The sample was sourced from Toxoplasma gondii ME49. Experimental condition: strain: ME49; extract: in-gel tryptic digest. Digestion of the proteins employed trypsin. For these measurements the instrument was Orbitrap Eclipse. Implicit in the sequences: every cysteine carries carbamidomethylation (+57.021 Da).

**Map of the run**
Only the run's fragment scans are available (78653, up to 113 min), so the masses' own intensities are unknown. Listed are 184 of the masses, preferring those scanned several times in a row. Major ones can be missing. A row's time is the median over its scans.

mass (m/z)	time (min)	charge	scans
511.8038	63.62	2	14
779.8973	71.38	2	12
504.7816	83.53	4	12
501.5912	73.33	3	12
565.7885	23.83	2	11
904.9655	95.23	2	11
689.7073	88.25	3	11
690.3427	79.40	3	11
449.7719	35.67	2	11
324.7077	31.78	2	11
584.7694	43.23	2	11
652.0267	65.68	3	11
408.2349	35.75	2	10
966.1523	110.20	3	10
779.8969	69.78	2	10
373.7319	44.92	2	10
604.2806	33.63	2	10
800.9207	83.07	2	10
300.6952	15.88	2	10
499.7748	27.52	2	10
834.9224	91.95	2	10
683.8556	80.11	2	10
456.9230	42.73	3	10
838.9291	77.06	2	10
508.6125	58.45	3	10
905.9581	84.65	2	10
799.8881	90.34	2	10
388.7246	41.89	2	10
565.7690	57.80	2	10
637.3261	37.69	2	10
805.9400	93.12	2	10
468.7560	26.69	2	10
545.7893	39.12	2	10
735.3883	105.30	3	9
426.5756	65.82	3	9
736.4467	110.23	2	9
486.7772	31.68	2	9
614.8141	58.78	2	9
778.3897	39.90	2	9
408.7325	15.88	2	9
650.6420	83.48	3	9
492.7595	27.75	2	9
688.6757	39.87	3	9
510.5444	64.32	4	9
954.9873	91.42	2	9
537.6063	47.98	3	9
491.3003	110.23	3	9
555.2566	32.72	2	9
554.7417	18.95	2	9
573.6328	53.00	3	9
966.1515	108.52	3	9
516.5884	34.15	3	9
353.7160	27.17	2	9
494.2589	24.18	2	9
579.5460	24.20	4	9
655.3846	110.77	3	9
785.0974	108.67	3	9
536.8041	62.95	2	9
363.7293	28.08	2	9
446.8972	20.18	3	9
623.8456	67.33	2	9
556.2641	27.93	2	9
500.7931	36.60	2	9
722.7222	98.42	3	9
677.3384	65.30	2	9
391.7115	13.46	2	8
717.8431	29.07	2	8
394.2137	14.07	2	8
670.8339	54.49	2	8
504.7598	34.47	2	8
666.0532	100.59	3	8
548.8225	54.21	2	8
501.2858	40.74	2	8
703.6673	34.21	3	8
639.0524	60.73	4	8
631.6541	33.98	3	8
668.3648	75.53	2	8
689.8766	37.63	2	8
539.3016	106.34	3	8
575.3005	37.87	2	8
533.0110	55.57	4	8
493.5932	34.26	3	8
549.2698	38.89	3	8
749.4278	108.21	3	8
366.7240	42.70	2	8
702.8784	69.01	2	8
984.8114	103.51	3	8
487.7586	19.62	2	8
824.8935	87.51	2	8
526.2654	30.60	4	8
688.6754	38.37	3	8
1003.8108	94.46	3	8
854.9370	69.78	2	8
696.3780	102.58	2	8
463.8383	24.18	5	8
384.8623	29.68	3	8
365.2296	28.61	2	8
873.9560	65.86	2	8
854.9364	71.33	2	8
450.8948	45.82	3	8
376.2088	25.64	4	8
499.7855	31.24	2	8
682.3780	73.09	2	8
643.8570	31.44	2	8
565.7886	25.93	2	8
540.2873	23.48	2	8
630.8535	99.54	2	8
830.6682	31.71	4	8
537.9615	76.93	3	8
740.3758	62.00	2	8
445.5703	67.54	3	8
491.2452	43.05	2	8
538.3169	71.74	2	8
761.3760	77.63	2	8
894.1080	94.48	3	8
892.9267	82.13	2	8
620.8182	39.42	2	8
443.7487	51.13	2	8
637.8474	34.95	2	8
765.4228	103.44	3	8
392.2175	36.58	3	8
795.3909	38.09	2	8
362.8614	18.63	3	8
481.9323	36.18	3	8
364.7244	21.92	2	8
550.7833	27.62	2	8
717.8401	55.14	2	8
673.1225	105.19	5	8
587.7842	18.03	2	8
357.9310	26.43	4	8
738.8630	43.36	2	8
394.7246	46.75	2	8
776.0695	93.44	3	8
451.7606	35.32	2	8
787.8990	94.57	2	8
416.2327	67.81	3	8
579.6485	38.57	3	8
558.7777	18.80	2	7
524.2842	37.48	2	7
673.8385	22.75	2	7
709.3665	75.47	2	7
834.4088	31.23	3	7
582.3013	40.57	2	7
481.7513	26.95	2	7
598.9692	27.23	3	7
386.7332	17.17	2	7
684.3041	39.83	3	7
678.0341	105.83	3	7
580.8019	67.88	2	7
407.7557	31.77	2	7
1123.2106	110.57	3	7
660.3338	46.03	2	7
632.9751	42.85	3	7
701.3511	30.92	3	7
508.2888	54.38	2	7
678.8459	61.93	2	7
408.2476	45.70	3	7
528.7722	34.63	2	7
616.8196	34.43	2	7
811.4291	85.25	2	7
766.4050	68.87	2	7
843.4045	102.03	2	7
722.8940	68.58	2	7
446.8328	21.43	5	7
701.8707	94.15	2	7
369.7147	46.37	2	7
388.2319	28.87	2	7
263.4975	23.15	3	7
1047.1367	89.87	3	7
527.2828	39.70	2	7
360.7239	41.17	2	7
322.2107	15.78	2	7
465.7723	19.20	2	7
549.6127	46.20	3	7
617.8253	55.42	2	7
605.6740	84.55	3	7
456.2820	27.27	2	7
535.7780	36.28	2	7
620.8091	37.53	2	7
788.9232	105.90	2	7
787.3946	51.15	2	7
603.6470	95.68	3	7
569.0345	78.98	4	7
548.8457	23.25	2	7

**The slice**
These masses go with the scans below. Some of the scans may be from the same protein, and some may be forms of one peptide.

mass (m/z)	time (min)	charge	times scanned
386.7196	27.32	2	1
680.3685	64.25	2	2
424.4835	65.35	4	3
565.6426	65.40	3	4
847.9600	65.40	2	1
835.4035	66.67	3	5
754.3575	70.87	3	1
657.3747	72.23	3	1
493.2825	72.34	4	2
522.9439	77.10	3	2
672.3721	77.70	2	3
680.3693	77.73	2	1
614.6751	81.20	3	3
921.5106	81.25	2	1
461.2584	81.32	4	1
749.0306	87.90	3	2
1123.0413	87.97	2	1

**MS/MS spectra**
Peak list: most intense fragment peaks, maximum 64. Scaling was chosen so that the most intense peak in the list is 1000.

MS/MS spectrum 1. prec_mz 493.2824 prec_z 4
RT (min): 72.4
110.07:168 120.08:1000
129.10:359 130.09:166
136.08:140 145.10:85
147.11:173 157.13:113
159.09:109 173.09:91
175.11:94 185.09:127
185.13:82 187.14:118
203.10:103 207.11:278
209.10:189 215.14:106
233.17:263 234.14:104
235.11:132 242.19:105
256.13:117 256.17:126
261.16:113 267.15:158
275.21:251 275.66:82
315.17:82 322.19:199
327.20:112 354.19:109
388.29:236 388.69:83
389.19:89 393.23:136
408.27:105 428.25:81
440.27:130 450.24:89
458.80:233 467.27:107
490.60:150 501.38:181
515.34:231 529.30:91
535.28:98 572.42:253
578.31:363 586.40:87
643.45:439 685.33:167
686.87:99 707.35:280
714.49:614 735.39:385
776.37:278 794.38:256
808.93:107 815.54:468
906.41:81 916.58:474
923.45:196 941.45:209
What each peak is:
* 147.11 = y1
* 275.21 = y2
* 388.29 = y3
* 501.38 = y4
* 572.42 = y5
* 643.45 = y6
* 714.49 = y7
* 815.54 = y8
* 408.27 = y8^2
* 916.58 = y9
* 458.80 = y9^2
* 185.13 = b2
* 322.19 = b3
* 393.23 = b4
* 450.24 = b5
* 578.31 = b6
* 707.35 = b7
* 794.38 = b8
* 941.45 = b9
* 129.10 = y1-H2O
* 130.09 = y1-NH3
* 776.37 = b8-H2O
* 388.69 = b8-H2O^2
* 389.19 = b8-NH3^2
* 923.45 = b9-H2O
* 157.13 = a2
* 145.10 = int. TA-CO
* 173.09 = int. TA
* 175.11 = int. TT-CO
* 185.09 = int. TT-H2O
* 187.14 = int. LT-CO
* 203.10 = int. TT
* 207.11 = int. SF-CO
* 209.10 = int. AH
* 215.14 = int. LT
* 233.17 = int. FL-CO
* 235.11 = int. SF
* 242.19 = int. IK
* 256.17 = int. AAI
* 261.16 = int. FL
* 315.17 = int. TAAA
* 327.20 = int. AAAI
* 110.07 = immonium H
* 120.08 = immonium F
Suggested sequence: LAHAGQESFLTTAAAIIKK
Posterior probability: 0.99
Source protein: Uncharacterized protein (TGME49_309600, A0A125YR84)

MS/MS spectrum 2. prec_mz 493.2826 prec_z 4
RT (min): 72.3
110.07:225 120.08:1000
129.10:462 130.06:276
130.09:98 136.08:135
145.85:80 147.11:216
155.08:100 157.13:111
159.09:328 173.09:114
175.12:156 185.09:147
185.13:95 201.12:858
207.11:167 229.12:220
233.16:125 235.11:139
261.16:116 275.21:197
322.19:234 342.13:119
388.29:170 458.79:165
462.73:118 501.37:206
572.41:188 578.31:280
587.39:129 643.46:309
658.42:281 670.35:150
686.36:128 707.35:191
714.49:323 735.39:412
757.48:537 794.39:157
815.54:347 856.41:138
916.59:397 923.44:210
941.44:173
Same precursor as scan 1 and at about the same time. The peaks in common include that scan's y3, y4, y5, y6, y7, y8, y9 and y9^2.
What each peak is:
* 147.11 = y1
* 275.21 = y2
* 388.29 = y3
* 501.37 = y4
* 572.41 = y5
* 643.46 = y6
* 714.49 = y7
* 815.54 = y8
* 916.59 = y9
* 458.79 = y9^2
* 185.13 = b2
* 322.19 = b3
* 578.31 = b6
* 707.35 = b7
* 794.39 = b8
* 941.44 = b9
* 129.10 = y1-H2O
* 130.09 = y1-NH3
* 923.44 = b9-H2O
* 157.13 = a2
* 155.08 = int. TA-H2O
* 173.09 = int. TA
* 207.11 = int. SF-CO
* 233.16 = int. FL-CO
* 235.11 = int. SF
* 261.16 = int. FL
* 110.07 = immonium H
* 120.08 = immonium F
Suggested sequence: LAHAGQESFLTTAAAIIKK
Posterior probability: 0.99
Source protein: Uncharacterized protein (TGME49_309600, A0A125YR84)

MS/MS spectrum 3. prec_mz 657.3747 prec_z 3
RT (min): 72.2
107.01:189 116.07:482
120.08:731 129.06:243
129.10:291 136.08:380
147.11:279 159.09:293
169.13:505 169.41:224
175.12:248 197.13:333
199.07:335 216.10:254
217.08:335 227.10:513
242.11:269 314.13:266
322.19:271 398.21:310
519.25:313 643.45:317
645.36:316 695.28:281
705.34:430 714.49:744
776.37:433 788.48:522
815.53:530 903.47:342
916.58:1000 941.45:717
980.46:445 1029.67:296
The same neutral mass as scan 2, in a different charge state and at about the same time. The peaks in common include that scan's b3, b9, y1, y6, y7, y8 and y9.
What each peak is:
* 147.11 = y1
* 643.45 = y6
* 714.49 = y7
* 815.53 = y8
* 916.58 = y9
* 1029.67 = y10
* 322.19 = b3
* 941.45 = b9
* 129.10 = y1-H2O
* 776.37 = b8-H2O
* 519.25 = b10-NH3^2
* 129.06 = int. AG
* 199.07 = int. ES-H2O
* 217.08 = int. ES
* 120.08 = immonium F
Suggested sequence: LAHAGQESFLTTAAAIIKK
Posterior probability: 0.90
Source protein: Uncharacterized protein (TGME49_309600, A0A125YR84)

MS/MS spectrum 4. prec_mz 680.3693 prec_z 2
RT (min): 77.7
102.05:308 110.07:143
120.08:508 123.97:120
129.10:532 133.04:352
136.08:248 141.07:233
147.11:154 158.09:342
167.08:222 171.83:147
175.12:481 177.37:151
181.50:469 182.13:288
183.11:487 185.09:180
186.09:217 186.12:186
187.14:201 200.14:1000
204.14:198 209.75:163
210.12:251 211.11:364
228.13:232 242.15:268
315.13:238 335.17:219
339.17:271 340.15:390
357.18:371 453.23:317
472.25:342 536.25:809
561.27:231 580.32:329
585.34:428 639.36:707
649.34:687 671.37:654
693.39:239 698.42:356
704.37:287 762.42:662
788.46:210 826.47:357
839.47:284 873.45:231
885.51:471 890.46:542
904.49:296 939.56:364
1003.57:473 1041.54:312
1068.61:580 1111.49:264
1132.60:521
What each peak is:
* 147.11 = y1
* 536.25 = y5
* 649.34 = y6
* 762.42 = y7
* 890.46 = y8
* 1003.57 = y9
* 1132.60 = y10
* 228.13 = b2
* 357.18 = b3
* 129.10 = y1-H2O
* 472.25 = y5-CH4SO
* 698.42 = y7-CH4SO
* 826.47 = y8-CH4SO
* 873.45 = y8-NH3
* 939.56 = y9-CH4SO
* 1068.61 = y10-CH4SO
* 210.12 = b2-H2O
* 211.11 = b2-NH3
* 339.17 = b3-H2O
* 340.15 = b3-NH3
* 453.23 = b4-NH3
* 580.32 = b5-H2O
* 693.39 = b6-H2O
* 200.14 = a2
* 671.37 = precursor-H2O^2
* 158.09 = int. NA-CO
* 186.09 = int. NA
* 242.15 = int. LQ
* 102.05 = immonium E
Suggested sequence: QVELQLLGNAM(ox)K
Posterior probability: 0.99
Source protein: Uncharacterized protein (TGME49_309600, A0A125YR84)

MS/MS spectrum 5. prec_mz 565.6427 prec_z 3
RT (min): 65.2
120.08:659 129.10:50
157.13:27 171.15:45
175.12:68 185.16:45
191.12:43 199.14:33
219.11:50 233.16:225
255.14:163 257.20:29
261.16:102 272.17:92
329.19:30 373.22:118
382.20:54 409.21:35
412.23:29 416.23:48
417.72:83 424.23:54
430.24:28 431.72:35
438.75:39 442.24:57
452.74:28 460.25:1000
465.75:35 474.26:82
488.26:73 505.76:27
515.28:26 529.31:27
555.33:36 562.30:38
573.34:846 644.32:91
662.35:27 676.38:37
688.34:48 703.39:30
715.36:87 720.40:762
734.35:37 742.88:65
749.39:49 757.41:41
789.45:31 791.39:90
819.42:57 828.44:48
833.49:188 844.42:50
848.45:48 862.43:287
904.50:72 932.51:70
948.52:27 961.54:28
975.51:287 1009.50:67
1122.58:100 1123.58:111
What each peak is:
* 175.12 = y1
* 272.17 = y2
* 373.22 = y3
* 460.25 = y4
* 573.34 = y5
* 720.40 = y6
* 833.49 = y7
* 257.20 = b2
* 129.10 = b2^2
* 515.28 = b4
* 644.32 = b5
* 791.39 = b6
* 862.43 = b7
* 431.72 = b7^2
* 975.51 = b8
* 488.26 = b8^2
* 1122.58 = b9
* 255.14 = y2-NH3
* 442.24 = y4-H2O
* 555.33 = y5-H2O
* 844.42 = b7-H2O
* 191.12 = int. FA-CO
* 219.11 = int. FA
* 233.16 = int. LF-CO
* 261.16 = int. LF
* 120.08 = immonium F
* 1123.58 = b9 13C
Suggested sequence: KKEEEFALFLSTPR
Posterior probability: 0.99
Source protein: Uncharacterized protein (TGME49_309600, A0A125YR84)

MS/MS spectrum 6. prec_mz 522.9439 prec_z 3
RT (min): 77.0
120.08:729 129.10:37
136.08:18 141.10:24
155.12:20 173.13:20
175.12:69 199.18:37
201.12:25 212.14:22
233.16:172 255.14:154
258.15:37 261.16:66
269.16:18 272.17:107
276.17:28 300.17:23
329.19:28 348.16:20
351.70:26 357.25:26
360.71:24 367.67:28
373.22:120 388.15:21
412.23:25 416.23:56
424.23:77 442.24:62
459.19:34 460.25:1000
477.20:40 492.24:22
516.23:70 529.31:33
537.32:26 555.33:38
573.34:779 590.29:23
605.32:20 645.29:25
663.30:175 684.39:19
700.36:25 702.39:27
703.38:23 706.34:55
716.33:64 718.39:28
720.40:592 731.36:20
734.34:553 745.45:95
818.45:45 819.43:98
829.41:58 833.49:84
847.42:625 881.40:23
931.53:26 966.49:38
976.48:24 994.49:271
Relative to scan 5, the neutral mass is about 128.10 Da lighter. Shared peaks include that scan's y1, y2, y3, y4, y5, y6 and y7. Shifted by that mass, divided by the ion's charge: scan 5's b5 to 516.23 (b4 here), b6 to 663.30 (b5 here), b7 to 734.34 (b6 here), b7^2 to 367.67 (b6^2 here), b8 to 847.42 (b7 here).
What each peak is:
* 175.12 = y1
* 272.17 = y2
* 373.22 = y3
* 460.25 = y4
* 573.34 = y5
* 720.40 = y6
* 360.71 = y6^2
* 833.49 = y7
* 258.15 = b2
* 516.23 = b4
* 663.30 = b5
* 734.34 = b6
* 367.67 = b6^2
* 847.42 = b7
* 994.49 = b8
* 255.14 = y2-NH3
* 442.24 = y4-H2O
* 555.33 = y5-H2O
* 702.39 = y6-H2O
* 703.38 = y6-NH3
* 351.70 = y6-H2O^2
* 645.29 = b5-H2O
* 716.33 = b6-H2O
* 829.41 = b7-H2O
* 976.48 = b8-H2O
* 706.34 = a6
* 819.43 = a7
* 966.49 = a8
* 173.13 = int. LS-CO
* 201.12 = int. LS
* 233.16 = int. LF-CO
* 261.16 = int. LF
* 348.16 = int. EFA
* 477.20 = int. EEFA
* 120.08 = immonium F
Suggested sequence: KEEEFALFLSTPR
Posterior probability: 0.99
Source protein: Uncharacterized protein (TGME49_309600, A0A125YR84)

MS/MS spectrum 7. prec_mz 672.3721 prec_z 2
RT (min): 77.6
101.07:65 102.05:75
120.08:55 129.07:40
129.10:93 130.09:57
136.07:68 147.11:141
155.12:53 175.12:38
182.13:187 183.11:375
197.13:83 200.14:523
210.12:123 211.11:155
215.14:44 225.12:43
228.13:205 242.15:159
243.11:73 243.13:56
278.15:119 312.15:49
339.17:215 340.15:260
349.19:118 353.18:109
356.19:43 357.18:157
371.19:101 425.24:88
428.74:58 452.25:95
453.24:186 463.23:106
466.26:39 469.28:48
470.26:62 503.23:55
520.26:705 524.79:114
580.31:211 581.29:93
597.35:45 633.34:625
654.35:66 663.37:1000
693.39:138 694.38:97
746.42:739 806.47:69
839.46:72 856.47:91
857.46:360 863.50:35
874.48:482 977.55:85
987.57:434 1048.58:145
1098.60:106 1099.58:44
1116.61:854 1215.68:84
Relative to scan 4, the neutral mass is about 15.99 Da lighter. Recurring here: that scan's b2, b3 and y1. Moved by the same mass: that scan's y5 to 520.26, y6 to 633.34, y7 to 746.42, y8 to 874.48, y9 to 987.57.
What each peak is:
* 147.11 = y1
* 278.15 = y2
* 349.19 = y3
* 463.23 = y4
* 520.26 = y5
* 633.34 = y6
* 746.42 = y7
* 874.48 = y8
* 987.57 = y9
* 1116.61 = y10
* 1215.68 = y11
* 228.13 = b2
* 357.18 = b3
* 470.26 = b4
* 129.10 = y1-H2O
* 130.09 = y1-NH3
* 503.23 = y5-NH3
* 857.46 = y8-NH3
* 1098.60 = y10-H2O
* 1099.58 = y10-NH3
* 210.12 = b2-H2O
* 211.11 = b2-NH3
* 339.17 = b3-H2O
* 340.15 = b3-NH3
* 452.25 = b4-H2O
* 453.24 = b4-NH3
* 580.31 = b5-H2O
* 581.29 = b5-NH3
* 693.39 = b6-H2O
* 694.38 = b6-NH3
* 806.47 = b7-H2O
* 863.50 = b8-H2O
* 977.55 = b9-H2O
* 1048.58 = b10-H2O
* 101.07 = a1
* 200.14 = a2
* 663.37 = precursor-H2O^2
* 215.14 = int. EL-CO
* 225.12 = int. EL-H2O
* 242.15 = int. LQ
* 243.11 = int. GNA
* 243.13 = int. EL
* 353.18 = int. ELQ-H2O
* 356.19 = int. LGNA
* 371.19 = int. ELQ
* 102.05 = immonium E
Suggested sequence: QVELQLLGNAMK
Posterior probability: 0.99
Source protein: Uncharacterized protein (TGME49_309600, A0A125YR84)

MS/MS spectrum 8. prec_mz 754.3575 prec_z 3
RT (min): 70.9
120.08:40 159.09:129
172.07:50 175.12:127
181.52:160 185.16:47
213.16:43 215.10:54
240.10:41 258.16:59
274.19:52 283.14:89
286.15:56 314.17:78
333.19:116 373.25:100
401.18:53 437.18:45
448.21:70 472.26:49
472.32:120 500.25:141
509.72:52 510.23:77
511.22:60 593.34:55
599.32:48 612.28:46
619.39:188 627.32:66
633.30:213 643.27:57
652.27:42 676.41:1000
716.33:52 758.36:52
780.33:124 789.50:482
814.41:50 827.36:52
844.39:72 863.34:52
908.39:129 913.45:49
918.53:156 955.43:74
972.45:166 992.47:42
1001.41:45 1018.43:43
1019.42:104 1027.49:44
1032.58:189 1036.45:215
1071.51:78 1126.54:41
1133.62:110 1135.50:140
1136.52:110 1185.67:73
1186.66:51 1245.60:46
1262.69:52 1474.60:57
What each peak is:
* 175.12 = y1
* 333.19 = y3
* 448.21 = y4
* 633.30 = y6
* 780.33 = y7
* 908.39 = y8
* 1036.45 = y9
* 1135.50 = y10
* 215.10 = b2
* 314.17 = b3
* 500.25 = b4
* 599.32 = b5
* 913.45 = b9
* 1027.49 = b10
* 1126.54 = b11
* 844.39 = y8-CH4SO
* 972.45 = y9-CH4SO
* 1018.43 = y9-H2O
* 1019.42 = y9-NH3
* 509.72 = y9-H2O^2
* 1071.51 = y10-CH4SO
* 758.36 = y15-H2O^2
* 472.26 = a4
* 401.18 = int. DVW
* 159.09 = immonium W
Suggested sequence: VDVWVEGAGNVVQQM(ox)GQDASR
Posterior probability: 0.99
Source protein: Uncharacterized protein (TGME49_309600, A0A125YR84)
Probably mixed in: GNPANSASSGGTETNEIGFVVVR, 3+, precursor 755.03. Ions: b2 172.07, y2 274.19, y3 373.25, y4 472.32, y5 619.39, y6 676.41, y7 789.50, y8 918.53, y9 1032.58, y10 1133.62, b16 1474.60

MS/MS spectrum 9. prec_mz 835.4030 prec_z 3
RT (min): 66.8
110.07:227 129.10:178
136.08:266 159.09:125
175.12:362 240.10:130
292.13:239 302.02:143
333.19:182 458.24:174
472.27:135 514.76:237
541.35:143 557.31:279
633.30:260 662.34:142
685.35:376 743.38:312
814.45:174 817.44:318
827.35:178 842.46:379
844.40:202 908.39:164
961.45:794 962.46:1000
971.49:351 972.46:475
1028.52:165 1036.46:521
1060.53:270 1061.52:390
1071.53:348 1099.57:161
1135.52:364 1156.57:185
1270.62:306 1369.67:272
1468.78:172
Compared with scan 8, this peptide measures about 243.14 Da heavier. Recurring here: that scan's y1, y3, y6, y8, y9 and y10. Moved by the same mass: that scan's b2 to 458.24 (b4 here), b3 to 557.31 (b5 here), b4 to 743.38 (b6 here), b5 to 842.46 (b7 here), b9 to 1156.57 (b11 here).
What each peak is:
* 175.12 = y1
* 333.19 = y3
* 633.30 = y6
* 908.39 = y8
* 1036.46 = y9
* 1135.52 = y10
* 458.24 = b4
* 557.31 = b5
* 743.38 = b6
* 842.46 = b7
* 971.49 = b8
* 1028.52 = b9
* 514.76 = b9^2
* 1099.57 = b10
* 1156.57 = b11
* 1270.62 = b12
* 1369.67 = b13
* 685.35 = b13^2
* 1468.78 = b14
* 972.46 = y9-CH4SO
* 159.09 = immonium W
Suggested sequence: SRVDVWVEGAGNVVQQM(ox)GQDASR
Posterior probability: 0.99
Source protein: Uncharacterized protein (TGME49_309600, A0A125YR84)

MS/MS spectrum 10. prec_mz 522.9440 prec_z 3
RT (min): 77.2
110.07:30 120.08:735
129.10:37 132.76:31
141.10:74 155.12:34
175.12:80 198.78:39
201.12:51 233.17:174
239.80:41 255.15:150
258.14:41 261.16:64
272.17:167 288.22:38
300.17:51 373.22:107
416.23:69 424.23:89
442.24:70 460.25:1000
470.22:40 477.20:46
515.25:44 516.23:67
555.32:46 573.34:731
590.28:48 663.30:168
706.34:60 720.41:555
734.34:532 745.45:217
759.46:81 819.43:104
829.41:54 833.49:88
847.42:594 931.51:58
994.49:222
The same precursor as scan 6 and at about the same time. Shared peaks include scan 6's b8, y1, y2, y3, y4, y5, y6 and y7.
What each peak is:
* 175.12 = y1
* 272.17 = y2
* 373.22 = y3
* 460.25 = y4
* 573.34 = y5
* 720.41 = y6
* 833.49 = y7
* 258.14 = b2
* 516.23 = b4
* 663.30 = b5
* 734.34 = b6
* 847.42 = b7
* 994.49 = b8
* 255.15 = y2-NH3
* 442.24 = y4-H2O
* 829.41 = b7-H2O
* 706.34 = a6
* 819.43 = a7
* 201.12 = int. LS
* 233.17 = int. LF-CO
* 261.16 = int. LF
* 477.20 = int. EEFA
* 120.08 = immonium F
Suggested sequence: KEEEFALFLSTPR
Posterior probability: 0.99
Source protein: Uncharacterized protein (TGME49_309600, A0A125YR84)

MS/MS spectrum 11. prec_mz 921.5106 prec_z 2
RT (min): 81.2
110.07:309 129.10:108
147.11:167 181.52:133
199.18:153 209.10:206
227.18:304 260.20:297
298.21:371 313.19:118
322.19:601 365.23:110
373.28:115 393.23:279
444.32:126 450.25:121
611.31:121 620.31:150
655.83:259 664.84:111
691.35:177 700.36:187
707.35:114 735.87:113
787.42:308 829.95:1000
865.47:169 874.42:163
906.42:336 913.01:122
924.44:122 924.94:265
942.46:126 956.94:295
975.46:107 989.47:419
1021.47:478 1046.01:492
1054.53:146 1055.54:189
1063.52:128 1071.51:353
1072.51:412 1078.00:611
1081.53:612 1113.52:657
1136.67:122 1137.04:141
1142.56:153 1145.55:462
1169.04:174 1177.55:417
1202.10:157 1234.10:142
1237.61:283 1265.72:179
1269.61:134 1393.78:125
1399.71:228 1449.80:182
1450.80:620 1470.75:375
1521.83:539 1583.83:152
Relative to scan 1, the neutral mass is about 128.09 Da lighter. Recurring here: that scan's b3, b4, b5, b7 and y1. Shifted by that mass: that scan's y3 to 260.20 (y2 here), y4 to 373.28 (y3 here), y5 to 444.32 (y4 here).
What each peak is:
* 147.11 = y1
* 260.20 = y2
* 373.28 = y3
* 444.32 = y4
* 1449.80 = y14
* 322.19 = b3
* 393.23 = b4
* 450.25 = b5
* 707.35 = b7
* 1054.53 = b10
* 129.10 = y1-H2O
* 365.23 = a4
* 110.07 = immonium H
* 1055.54 = b10 13C
Suggested sequence: LAHAGQESFLTTAAAIIK
Posterior probability: 0.99
Source protein: Uncharacterized protein (TGME49_309600, A0A125YR84)

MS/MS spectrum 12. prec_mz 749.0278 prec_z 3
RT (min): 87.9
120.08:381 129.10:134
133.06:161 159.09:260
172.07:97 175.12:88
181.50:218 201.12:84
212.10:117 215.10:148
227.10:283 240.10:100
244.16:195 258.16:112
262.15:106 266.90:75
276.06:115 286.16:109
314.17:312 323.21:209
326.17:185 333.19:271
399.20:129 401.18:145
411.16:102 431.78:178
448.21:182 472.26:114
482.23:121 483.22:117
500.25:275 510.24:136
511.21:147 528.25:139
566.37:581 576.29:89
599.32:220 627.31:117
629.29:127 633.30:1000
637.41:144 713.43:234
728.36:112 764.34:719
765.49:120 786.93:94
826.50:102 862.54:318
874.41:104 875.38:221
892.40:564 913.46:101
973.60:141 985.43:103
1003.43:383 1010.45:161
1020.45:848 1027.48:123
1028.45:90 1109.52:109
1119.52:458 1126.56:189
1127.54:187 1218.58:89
Against scan 8, this peptide measures about 15.99 Da lighter. Recurring here: scan 8's b4, b5, b10, b11, y1, y3, y4 and y6. Shifted by that mass: scan 8's y7 to 764.34, y8 to 892.40, y9 to 1020.45, y10 to 1119.52.
What each peak is:
* 175.12 = y1
* 262.15 = y2
* 333.19 = y3
* 448.21 = y4
* 633.30 = y6
* 764.34 = y7
* 892.40 = y8
* 1020.45 = y9
* 1119.52 = y10
* 1218.58 = y11
* 215.10 = b2
* 314.17 = b3
* 500.25 = b4
* 599.32 = b5
* 728.36 = b6
* 1027.48 = b10
* 1126.56 = b11
* 875.38 = y8-NH3
* 1003.43 = y9-NH3
* 1010.45 = b10-NH3
* 1109.52 = b11-NH3
* 472.26 = a4
* 172.07 = int. GN
* 258.16 = int. VW-CO
* 286.16 = int. VW
* 401.18 = int. DVW
* 159.09 = immonium W
Suggested sequence: VDVWVEGAGNVVQQMGQDASR
Posterior probability: 0.99
Source protein: Uncharacterized protein (TGME49_309600, A0A125YR84)

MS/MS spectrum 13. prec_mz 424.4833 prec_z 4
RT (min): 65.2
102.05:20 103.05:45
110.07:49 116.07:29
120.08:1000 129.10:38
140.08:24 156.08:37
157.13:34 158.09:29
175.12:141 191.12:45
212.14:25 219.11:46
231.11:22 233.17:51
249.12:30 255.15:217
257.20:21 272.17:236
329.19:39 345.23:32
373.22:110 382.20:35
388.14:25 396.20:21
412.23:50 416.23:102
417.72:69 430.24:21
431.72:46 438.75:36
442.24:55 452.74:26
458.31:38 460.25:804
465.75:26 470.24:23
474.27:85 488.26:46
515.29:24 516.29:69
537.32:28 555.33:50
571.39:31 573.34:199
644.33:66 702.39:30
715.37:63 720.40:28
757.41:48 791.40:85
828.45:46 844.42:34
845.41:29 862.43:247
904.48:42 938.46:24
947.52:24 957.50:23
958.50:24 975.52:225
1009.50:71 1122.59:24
The same neutral mass as scan 5, in a different charge state and at about the same time. Shared peaks include that scan's b8^2, b9, y1, y2, y3, y4, y5 and y6.
What each peak is:
* 175.12 = y1
* 272.17 = y2
* 373.22 = y3
* 460.25 = y4
* 573.34 = y5
* 720.40 = y6
* 257.20 = b2
* 129.10 = b2^2
* 515.29 = b4
* 644.33 = b5
* 791.40 = b6
* 396.20 = b6^2
* 862.43 = b7
* 431.72 = b7^2
* 975.52 = b8
* 488.26 = b8^2
* 1122.59 = b9
* 158.09 = y1-NH3
* 255.15 = y2-NH3
* 442.24 = y4-H2O
* 555.33 = y5-H2O
* 702.39 = y6-H2O
* 844.42 = b7-H2O
* 845.41 = b7-NH3
* 957.50 = b8-H2O
* 958.50 = b8-NH3
* 191.12 = int. FA-CO
* 219.11 = int. FA
* 102.05 = immonium E
* 120.08 = immonium F
Suggested sequence: KKEEEFALFLSTPR
Posterior probability: 0.99
Source protein: Uncharacterized protein (TGME49_309600, A0A125YR84)

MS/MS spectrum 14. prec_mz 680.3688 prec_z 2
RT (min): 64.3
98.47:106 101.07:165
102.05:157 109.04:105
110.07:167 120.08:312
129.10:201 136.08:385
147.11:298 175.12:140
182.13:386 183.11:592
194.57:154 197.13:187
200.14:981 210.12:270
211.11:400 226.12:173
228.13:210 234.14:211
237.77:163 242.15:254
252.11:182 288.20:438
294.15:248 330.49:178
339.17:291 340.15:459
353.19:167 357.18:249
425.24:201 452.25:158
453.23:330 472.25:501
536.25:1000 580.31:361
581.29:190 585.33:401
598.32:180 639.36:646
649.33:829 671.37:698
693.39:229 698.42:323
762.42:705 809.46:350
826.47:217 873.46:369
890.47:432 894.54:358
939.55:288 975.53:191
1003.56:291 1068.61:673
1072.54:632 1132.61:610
The same precursor as scan 4, but 13 min earlier. The peaks in common include scan 4's b3, y1, y5, y6, y7, y8, y9 and y10.
What each peak is:
* 147.11 = y1
* 294.15 = y2
* 536.25 = y5
* 649.33 = y6
* 762.42 = y7
* 890.47 = y8
* 1003.56 = y9
* 1132.61 = y10
* 228.13 = b2
* 357.18 = b3
* 598.32 = b5
* 129.10 = y1-H2O
* 472.25 = y5-CH4SO
* 585.33 = y6-CH4SO
* 698.42 = y7-CH4SO
* 873.46 = y8-NH3
* 1068.61 = y10-CH4SO
* 210.12 = b2-H2O
* 211.11 = b2-NH3
* 339.17 = b3-H2O
* 340.15 = b3-NH3
* 452.25 = b4-H2O
* 453.23 = b4-NH3
* 580.31 = b5-H2O
* 581.29 = b5-NH3
* 693.39 = b6-H2O
* 101.07 = a1
* 200.14 = a2
* 671.37 = precursor-H2O^2
* 242.15 = int. LQ
* 102.05 = immonium E
Suggested sequence: QVELQLLGNAM(ox)K
Posterior probability: 0.99
Source protein: Uncharacterized protein (TGME49_309600, A0A125YR84)

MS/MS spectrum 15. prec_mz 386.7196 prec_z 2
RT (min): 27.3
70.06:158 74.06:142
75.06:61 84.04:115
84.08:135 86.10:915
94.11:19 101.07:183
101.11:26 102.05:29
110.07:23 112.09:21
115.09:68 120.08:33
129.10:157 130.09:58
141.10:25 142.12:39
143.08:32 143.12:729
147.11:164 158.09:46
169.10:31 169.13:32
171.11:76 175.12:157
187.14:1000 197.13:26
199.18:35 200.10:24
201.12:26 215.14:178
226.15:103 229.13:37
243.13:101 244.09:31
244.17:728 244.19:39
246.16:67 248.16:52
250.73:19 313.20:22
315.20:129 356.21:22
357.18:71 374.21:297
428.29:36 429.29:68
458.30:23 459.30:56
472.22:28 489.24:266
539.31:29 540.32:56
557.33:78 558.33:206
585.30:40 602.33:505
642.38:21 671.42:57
What each peak is:
* 175.12 = y1
* 246.16 = y2
* 374.21 = y3
* 489.24 = y4
* 602.33 = y5
* 171.11 = b2
* 158.09 = y1-NH3
* 229.13 = y2-NH3
* 357.18 = y3-NH3
* 472.22 = y4-NH3
* 585.30 = y5-NH3
* 143.12 = a2
* 200.10 = int. QA
* 244.09 = int. DQ
* 84.04 = immonium Q-NH3
* 86.10 = immonium L/I
* 101.07 = immonium Q
* 112.09 = immonium R-NH3
Suggested sequence: GILDQAR
Posterior probability: 0.99
Source protein: Uncharacterized protein (TGME49_309600, A0A125YR84)

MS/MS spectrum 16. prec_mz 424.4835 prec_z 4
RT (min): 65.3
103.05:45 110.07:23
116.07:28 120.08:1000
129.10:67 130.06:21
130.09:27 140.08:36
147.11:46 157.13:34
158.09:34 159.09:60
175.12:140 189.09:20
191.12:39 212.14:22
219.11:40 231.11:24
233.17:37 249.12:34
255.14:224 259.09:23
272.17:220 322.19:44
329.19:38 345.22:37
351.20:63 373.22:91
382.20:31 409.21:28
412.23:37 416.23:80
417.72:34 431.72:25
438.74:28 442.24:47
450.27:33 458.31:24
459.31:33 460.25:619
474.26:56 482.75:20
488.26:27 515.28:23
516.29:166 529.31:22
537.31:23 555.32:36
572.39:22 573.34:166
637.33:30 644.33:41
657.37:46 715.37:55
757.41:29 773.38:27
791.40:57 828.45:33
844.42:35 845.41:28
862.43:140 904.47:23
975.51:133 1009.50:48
The same precursor as scan 13 and at about the same time. Recurring here: that scan's b7^2, b8, b8^2, y1, y2, y3, y4 and y5.
What each peak is:
* 175.12 = y1
* 272.17 = y2
* 373.22 = y3
* 460.25 = y4
* 573.34 = y5
* 129.10 = b2^2
* 515.28 = b4
* 644.33 = b5
* 791.40 = b6
* 862.43 = b7
* 431.72 = b7^2
* 975.51 = b8
* 488.26 = b8^2
* 158.09 = y1-NH3
* 255.14 = y2-NH3
* 442.24 = y4-H2O
* 555.32 = y5-H2O
* 773.38 = b6-H2O
* 844.42 = b7-H2O
* 845.41 = b7-NH3
* 189.09 = int. ST
* 191.12 = int. FA-CO
* 219.11 = int. FA
* 259.09 = int. EE
* 120.08 = immonium F
Suggested sequence: KKEEEFALFLSTPR
Posterior probability: 0.99
Source protein: Uncharacterized protein (TGME49_309600, A0A125YR84)

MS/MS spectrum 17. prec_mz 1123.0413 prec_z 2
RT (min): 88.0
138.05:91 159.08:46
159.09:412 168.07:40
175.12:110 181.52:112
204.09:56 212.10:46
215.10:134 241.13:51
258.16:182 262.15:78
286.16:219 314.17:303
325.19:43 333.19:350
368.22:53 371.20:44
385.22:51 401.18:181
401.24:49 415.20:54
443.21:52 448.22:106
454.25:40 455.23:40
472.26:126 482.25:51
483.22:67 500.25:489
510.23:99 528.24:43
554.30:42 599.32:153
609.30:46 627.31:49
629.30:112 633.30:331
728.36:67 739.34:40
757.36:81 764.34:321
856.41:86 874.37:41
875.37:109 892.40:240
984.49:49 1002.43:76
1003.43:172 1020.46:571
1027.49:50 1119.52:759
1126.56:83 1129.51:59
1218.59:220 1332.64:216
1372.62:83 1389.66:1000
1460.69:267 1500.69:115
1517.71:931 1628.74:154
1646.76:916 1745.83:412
The same neutral mass as scan 12, at another charge and at about the same time. Shared peaks include that scan's y3, y4, y6, y7, y8, y9, y10 and y11.
What each peak is:
* 175.12 = y1
* 262.15 = y2
* 333.19 = y3
* 448.22 = y4
* 633.30 = y6
* 764.34 = y7
* 892.40 = y8
* 1020.46 = y9
* 1119.52 = y10
* 1218.59 = y11
* 1332.64 = y12
* 1389.66 = y13
* 1460.69 = y14
* 1517.71 = y15
* 1646.76 = y16
* 1745.83 = y17
* 215.10 = b2
* 314.17 = b3
* 500.25 = b4
* 599.32 = b5
* 728.36 = b6
* 856.41 = b8
* 1027.49 = b10
* 1126.56 = b11
* 875.37 = y8-NH3
* 1003.43 = y9-NH3
* 1372.62 = y13-NH3
* 1500.69 = y15-NH3
* 1628.74 = y16-H2O
* 482.25 = b4-H2O
* 472.26 = a4
* 159.08 = int. AS
* 258.16 = int. VW-CO
* 286.16 = int. VW
* 385.22 = int. VWV
* 401.18 = int. DVW
* 415.20 = int. WVE
* 159.09 = immonium W
Suggested sequence: VDVWVEGAGNVVQQMGQDASR
Posterior probability: 0.99
Source protein: Uncharacterized protein (TGME49_309600, A0A125YR84)

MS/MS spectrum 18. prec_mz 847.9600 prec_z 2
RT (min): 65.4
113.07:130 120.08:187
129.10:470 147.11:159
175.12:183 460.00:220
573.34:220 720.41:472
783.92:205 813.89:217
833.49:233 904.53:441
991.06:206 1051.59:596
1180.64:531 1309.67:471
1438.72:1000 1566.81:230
The same neutral mass as scan 5, in a different charge state and at about the same time. Recurring here: scan 5's y1, y5, y6 and y7.
What each peak is:
* 175.12 = y1
* 573.34 = y5
* 720.41 = y6
* 833.49 = y7
* 904.53 = y8
* 1051.59 = y9
* 1180.64 = y10
* 1309.67 = y11
* 1438.72 = y12
* 1566.81 = y13
* 783.92 = y13^2
* 120.08 = immonium F
Suggested sequence: KKEEEFALFLSTPR
Posterior probability: 0.99
Source protein: Uncharacterized protein (TGME49_309600, A0A125YR84)

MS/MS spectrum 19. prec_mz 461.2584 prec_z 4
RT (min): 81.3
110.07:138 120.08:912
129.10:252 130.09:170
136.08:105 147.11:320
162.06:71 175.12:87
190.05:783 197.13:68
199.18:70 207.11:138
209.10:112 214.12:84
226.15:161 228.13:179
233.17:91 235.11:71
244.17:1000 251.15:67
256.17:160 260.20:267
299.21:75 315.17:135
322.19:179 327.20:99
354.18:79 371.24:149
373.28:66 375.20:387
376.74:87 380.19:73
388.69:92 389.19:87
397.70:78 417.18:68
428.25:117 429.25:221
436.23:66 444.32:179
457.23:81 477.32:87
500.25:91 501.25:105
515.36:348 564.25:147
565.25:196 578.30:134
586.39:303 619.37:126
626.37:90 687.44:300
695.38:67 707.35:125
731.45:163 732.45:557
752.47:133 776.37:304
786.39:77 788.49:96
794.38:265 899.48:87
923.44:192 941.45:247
Same neutral mass as scan 11, at another charge and at about the same time. The peaks in common include that scan's b3, b7, y1, y2, y3 and y4.
What each peak is:
* 147.11 = y1
* 260.20 = y2
* 373.28 = y3
* 444.32 = y4
* 515.36 = y5
* 586.39 = y6
* 687.44 = y7
* 788.49 = y8
* 322.19 = b3
* 578.30 = b6
* 707.35 = b7
* 354.18 = b7^2
* 794.38 = b8
* 397.70 = b8^2
* 941.45 = b9
* 129.10 = y1-H2O
* 130.09 = y1-NH3
* 776.37 = b8-H2O
* 388.69 = b8-H2O^2
* 389.19 = b8-NH3^2
* 923.44 = b9-H2O
* 207.11 = int. SF-CO
* 209.10 = int. AH
* 214.12 = int. AAA
* 235.11 = int. SF
* 256.17 = int. AAI
* 315.17 = int. TAAA
* 327.20 = int. AAAI
* 110.07 = immonium H
* 120.08 = immonium F
Suggested sequence: LAHAGQESFLTTAAAIIK
Posterior probability: 0.99
Source protein: Uncharacterized protein (TGME49_309600, A0A125YR84)

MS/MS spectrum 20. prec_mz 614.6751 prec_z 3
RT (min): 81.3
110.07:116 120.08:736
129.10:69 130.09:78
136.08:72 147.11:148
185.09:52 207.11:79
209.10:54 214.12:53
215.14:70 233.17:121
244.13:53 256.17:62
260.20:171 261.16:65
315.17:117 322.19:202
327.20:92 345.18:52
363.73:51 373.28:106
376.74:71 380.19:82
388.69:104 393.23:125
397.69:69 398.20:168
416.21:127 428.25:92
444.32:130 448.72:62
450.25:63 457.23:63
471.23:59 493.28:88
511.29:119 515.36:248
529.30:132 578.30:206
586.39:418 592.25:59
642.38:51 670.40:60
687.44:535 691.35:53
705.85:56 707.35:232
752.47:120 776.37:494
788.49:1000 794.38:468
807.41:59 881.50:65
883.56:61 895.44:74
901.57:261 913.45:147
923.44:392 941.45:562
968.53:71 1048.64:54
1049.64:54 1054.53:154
The same neutral mass as scan 19, in a different charge state and at about the same time. Recurring here: that scan's y1, y2, y3, y4, y5, y6, y7 and y8.
What each peak is:
* 147.11 = y1
* 260.20 = y2
* 373.28 = y3
* 444.32 = y4
* 515.36 = y5
* 586.39 = y6
* 687.44 = y7
* 788.49 = y8
* 901.57 = y9
* 1048.64 = y10
* 322.19 = b3
* 393.23 = b4
* 450.25 = b5
* 578.30 = b6
* 707.35 = b7
* 794.38 = b8
* 397.69 = b8^2
* 941.45 = b9
* 471.23 = b9^2
* 1054.53 = b10
* 129.10 = y1-H2O
* 130.09 = y1-NH3
* 883.56 = y9-H2O
* 776.37 = b8-H2O
* 388.69 = b8-H2O^2
* 923.44 = b9-H2O
* 913.45 = a9
* 209.10 = int. AH
* 214.12 = int. AAA
* 215.14 = int. LT
* 233.17 = int. FL-CO
* 244.13 = int. TAA
* 256.17 = int. AAI
* 261.16 = int. FL
* 315.17 = int. TAAA
* 327.20 = int. AAAI
* 345.18 = int. TTAA
* 110.07 = immonium H
* 120.08 = immonium F
* 1049.64 = y10 13C
Suggested sequence: LAHAGQESFLTTAAAIIK
Posterior probability: 0.99
Source protein: Uncharacterized protein (TGME49_309600, A0A125YR84)

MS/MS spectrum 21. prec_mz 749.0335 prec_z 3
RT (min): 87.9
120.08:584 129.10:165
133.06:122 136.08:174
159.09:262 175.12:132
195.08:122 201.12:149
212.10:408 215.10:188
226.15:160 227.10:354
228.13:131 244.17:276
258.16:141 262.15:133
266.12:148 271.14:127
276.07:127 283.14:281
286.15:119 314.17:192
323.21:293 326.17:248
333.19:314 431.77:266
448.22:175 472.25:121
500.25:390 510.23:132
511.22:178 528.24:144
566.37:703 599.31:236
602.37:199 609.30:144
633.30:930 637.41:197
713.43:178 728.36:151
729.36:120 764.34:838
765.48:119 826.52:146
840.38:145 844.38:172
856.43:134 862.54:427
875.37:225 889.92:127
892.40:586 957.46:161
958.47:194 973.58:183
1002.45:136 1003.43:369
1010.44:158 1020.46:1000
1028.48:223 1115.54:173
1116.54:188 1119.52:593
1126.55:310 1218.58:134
The same neutral mass as scan 17, at another charge and at about the same time. Shared peaks include that scan's y3, y4, y6, y7, y8, y9, y10 and y11.
What each peak is:
* 175.12 = y1
* 262.15 = y2
* 333.19 = y3
* 448.22 = y4
* 633.30 = y6
* 764.34 = y7
* 892.40 = y8
* 1020.46 = y9
* 1119.52 = y10
* 1218.58 = y11
* 215.10 = b2
* 314.17 = b3
* 500.25 = b4
* 728.36 = b6
* 1126.55 = b11
* 875.37 = y8-NH3
* 1002.45 = y9-H2O
* 1003.43 = y9-NH3
* 957.46 = y18-H2O^2
* 472.25 = a4
* 228.13 = int. VQ
* 258.16 = int. VW-CO
* 271.14 = int. GNV
* 286.15 = int. VW
* 159.09 = immonium W
Suggested sequence: VDVWVEGAGNVVQQMGQDASR
Posterior probability: 0.99
Source protein: Uncharacterized protein (TGME49_309600, A0A125YR84)

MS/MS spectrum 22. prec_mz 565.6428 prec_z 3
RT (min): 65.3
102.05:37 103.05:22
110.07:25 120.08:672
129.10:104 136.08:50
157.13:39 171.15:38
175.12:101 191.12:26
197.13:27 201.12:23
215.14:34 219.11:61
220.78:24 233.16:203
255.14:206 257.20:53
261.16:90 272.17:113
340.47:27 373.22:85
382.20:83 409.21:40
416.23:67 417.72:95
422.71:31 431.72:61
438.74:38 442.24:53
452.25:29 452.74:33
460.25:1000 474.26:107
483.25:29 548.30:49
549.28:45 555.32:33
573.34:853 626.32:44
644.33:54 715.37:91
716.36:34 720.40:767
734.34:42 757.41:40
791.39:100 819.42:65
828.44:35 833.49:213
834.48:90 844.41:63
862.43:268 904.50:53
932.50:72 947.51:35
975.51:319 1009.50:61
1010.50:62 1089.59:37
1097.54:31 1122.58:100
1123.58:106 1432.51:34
Same precursor as scan 5 and at about the same time. Recurring here: scan 5's b9, y1, y2, y3, y4, y5, y6 and y7.
What each peak is:
* 175.12 = y1
* 272.17 = y2
* 373.22 = y3
* 460.25 = y4
* 573.34 = y5
* 720.40 = y6
* 833.49 = y7
* 257.20 = b2
* 129.10 = b2^2
* 644.33 = b5
* 791.39 = b6
* 862.43 = b7
* 431.72 = b7^2
* 975.51 = b8
* 1122.58 = b9
* 255.14 = y2-NH3
* 442.24 = y4-H2O
* 626.32 = b5-H2O
* 422.71 = b7-H2O^2
* 191.12 = int. FA-CO
* 201.12 = int. LS
* 219.11 = int. FA
* 233.16 = int. LF-CO
* 261.16 = int. LF
* 102.05 = immonium E
* 120.08 = immonium F
* 1123.58 = b9 13C
Suggested sequence: KKEEEFALFLSTPR
Posterior probability: 0.99
Source protein: Uncharacterized protein (TGME49_309600, A0A125YR84)

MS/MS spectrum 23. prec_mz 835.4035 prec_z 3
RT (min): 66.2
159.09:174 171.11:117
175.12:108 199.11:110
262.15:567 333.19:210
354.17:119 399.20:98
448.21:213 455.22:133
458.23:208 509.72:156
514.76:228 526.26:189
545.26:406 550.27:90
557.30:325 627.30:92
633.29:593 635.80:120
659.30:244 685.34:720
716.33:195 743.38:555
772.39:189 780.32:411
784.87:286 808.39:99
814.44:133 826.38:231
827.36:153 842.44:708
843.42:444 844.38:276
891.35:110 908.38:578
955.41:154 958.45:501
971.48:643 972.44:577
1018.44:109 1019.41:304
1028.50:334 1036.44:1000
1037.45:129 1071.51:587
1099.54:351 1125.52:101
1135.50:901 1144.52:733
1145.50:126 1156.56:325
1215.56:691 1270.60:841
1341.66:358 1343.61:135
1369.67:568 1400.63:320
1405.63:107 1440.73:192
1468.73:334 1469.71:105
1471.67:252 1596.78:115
Same precursor as scan 9. Shared peaks include that scan's b13, b13^2, y1, y3, y6, y8, y9 and y10.
What each peak is:
* 175.12 = y1
* 262.15 = y2
* 333.19 = y3
* 448.21 = y4
* 633.29 = y6
* 780.32 = y7
* 908.38 = y8
* 1036.44 = y9
* 1135.50 = y10
* 1405.63 = y13
* 458.23 = b4
* 557.30 = b5
* 743.38 = b6
* 842.44 = b7
* 971.48 = b8
* 1028.50 = b9
* 514.76 = b9^2
* 1099.54 = b10
* 550.27 = b10^2
* 1156.56 = b11
* 1270.60 = b12
* 635.80 = b12^2
* 1369.67 = b13
* 685.34 = b13^2
* 1468.73 = b14
* 1596.78 = b15
* 716.33 = y7-CH4SO
* 844.38 = y8-CH4SO
* 891.35 = y8-NH3
* 972.44 = y9-CH4SO
* 1018.44 = y9-H2O
* 1019.41 = y9-NH3
* 509.72 = y9-H2O^2
* 1071.51 = y10-CH4SO
* 627.30 = b12-NH3^2
* 814.44 = a7
* 159.09 = immonium W
Suggested sequence: SRVDVWVEGAGNVVQQM(ox)GQDASR
Posterior probability: 0.99
Source protein: Uncharacterized protein (TGME49_309600, A0A125YR84)
Probably mixed in: TPAGQAWDALNPADSR, 2+, precursor 835.40. Ions: b2 199.11, b5 455.22, b6 526.26, y5 545.26, y6 659.30, y7 772.39, b8 827.36, y8 843.42, y9 958.45, b11 1125.52, y10 1144.52, y11 1215.56, y12 1343.61, y13 1400.63, y14 1471.67

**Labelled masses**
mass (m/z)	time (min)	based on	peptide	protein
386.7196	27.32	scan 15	GILDQAR	Uncharacterized protein (A0A125YR84)
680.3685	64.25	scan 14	QVELQLLGNAM(ox)K	Uncharacterized protein (A0A125YR84)
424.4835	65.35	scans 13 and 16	KKEEEFALFLSTPR	Uncharacterized protein (A0A125YR84)
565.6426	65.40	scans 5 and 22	KKEEEFALFLSTPR	Uncharacterized protein (A0A125YR84)
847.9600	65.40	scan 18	KKEEEFALFLSTPR	Uncharacterized protein (A0A125YR84)
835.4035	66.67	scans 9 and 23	SRVDVWVEGAGNVVQQM(ox)GQDASR	Uncharacterized protein (A0A125YR84)
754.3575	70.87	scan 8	VDVWVEGAGNVVQQM(ox)GQDASR	Uncharacterized protein (A0A125YR84)
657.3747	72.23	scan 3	LAHAGQESFLTTAAAIIKK	Uncharacterized protein (A0A125YR84)
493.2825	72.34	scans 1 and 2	LAHAGQESFLTTAAAIIKK	Uncharacterized protein (A0A125YR84)
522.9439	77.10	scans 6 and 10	KEEEFALFLSTPR	Uncharacterized protein (A0A125YR84)
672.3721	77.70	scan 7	QVELQLLGNAMK	Uncharacterized protein (A0A125YR84)
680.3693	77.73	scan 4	QVELQLLGNAM(ox)K	Uncharacterized protein (A0A125YR84)
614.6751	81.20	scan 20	LAHAGQESFLTTAAAIIK	Uncharacterized protein (A0A125YR84)
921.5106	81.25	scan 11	LAHAGQESFLTTAAAIIK	Uncharacterized protein (A0A125YR84)
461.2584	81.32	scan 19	LAHAGQESFLTTAAAIIK	Uncharacterized protein (A0A125YR84)
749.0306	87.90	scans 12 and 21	VDVWVEGAGNVVQQMGQDASR	Uncharacterized protein (A0A125YR84)
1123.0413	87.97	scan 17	VDVWVEGAGNVVQQMGQDASR	Uncharacterized protein (A0A125YR84)

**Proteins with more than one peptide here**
- Scans 1, 2, 3, 4, 5, 6, 7, 8, 9, 10, 11, 12, 13, 14, 15, 16, 17, 18, 19, 20, 21, 22 and 23: 8 peptides of Uncharacterized protein (TGME49_309600, A0A125YR84). These scans cover residues 432-443 and 449-510 of its 960 residues.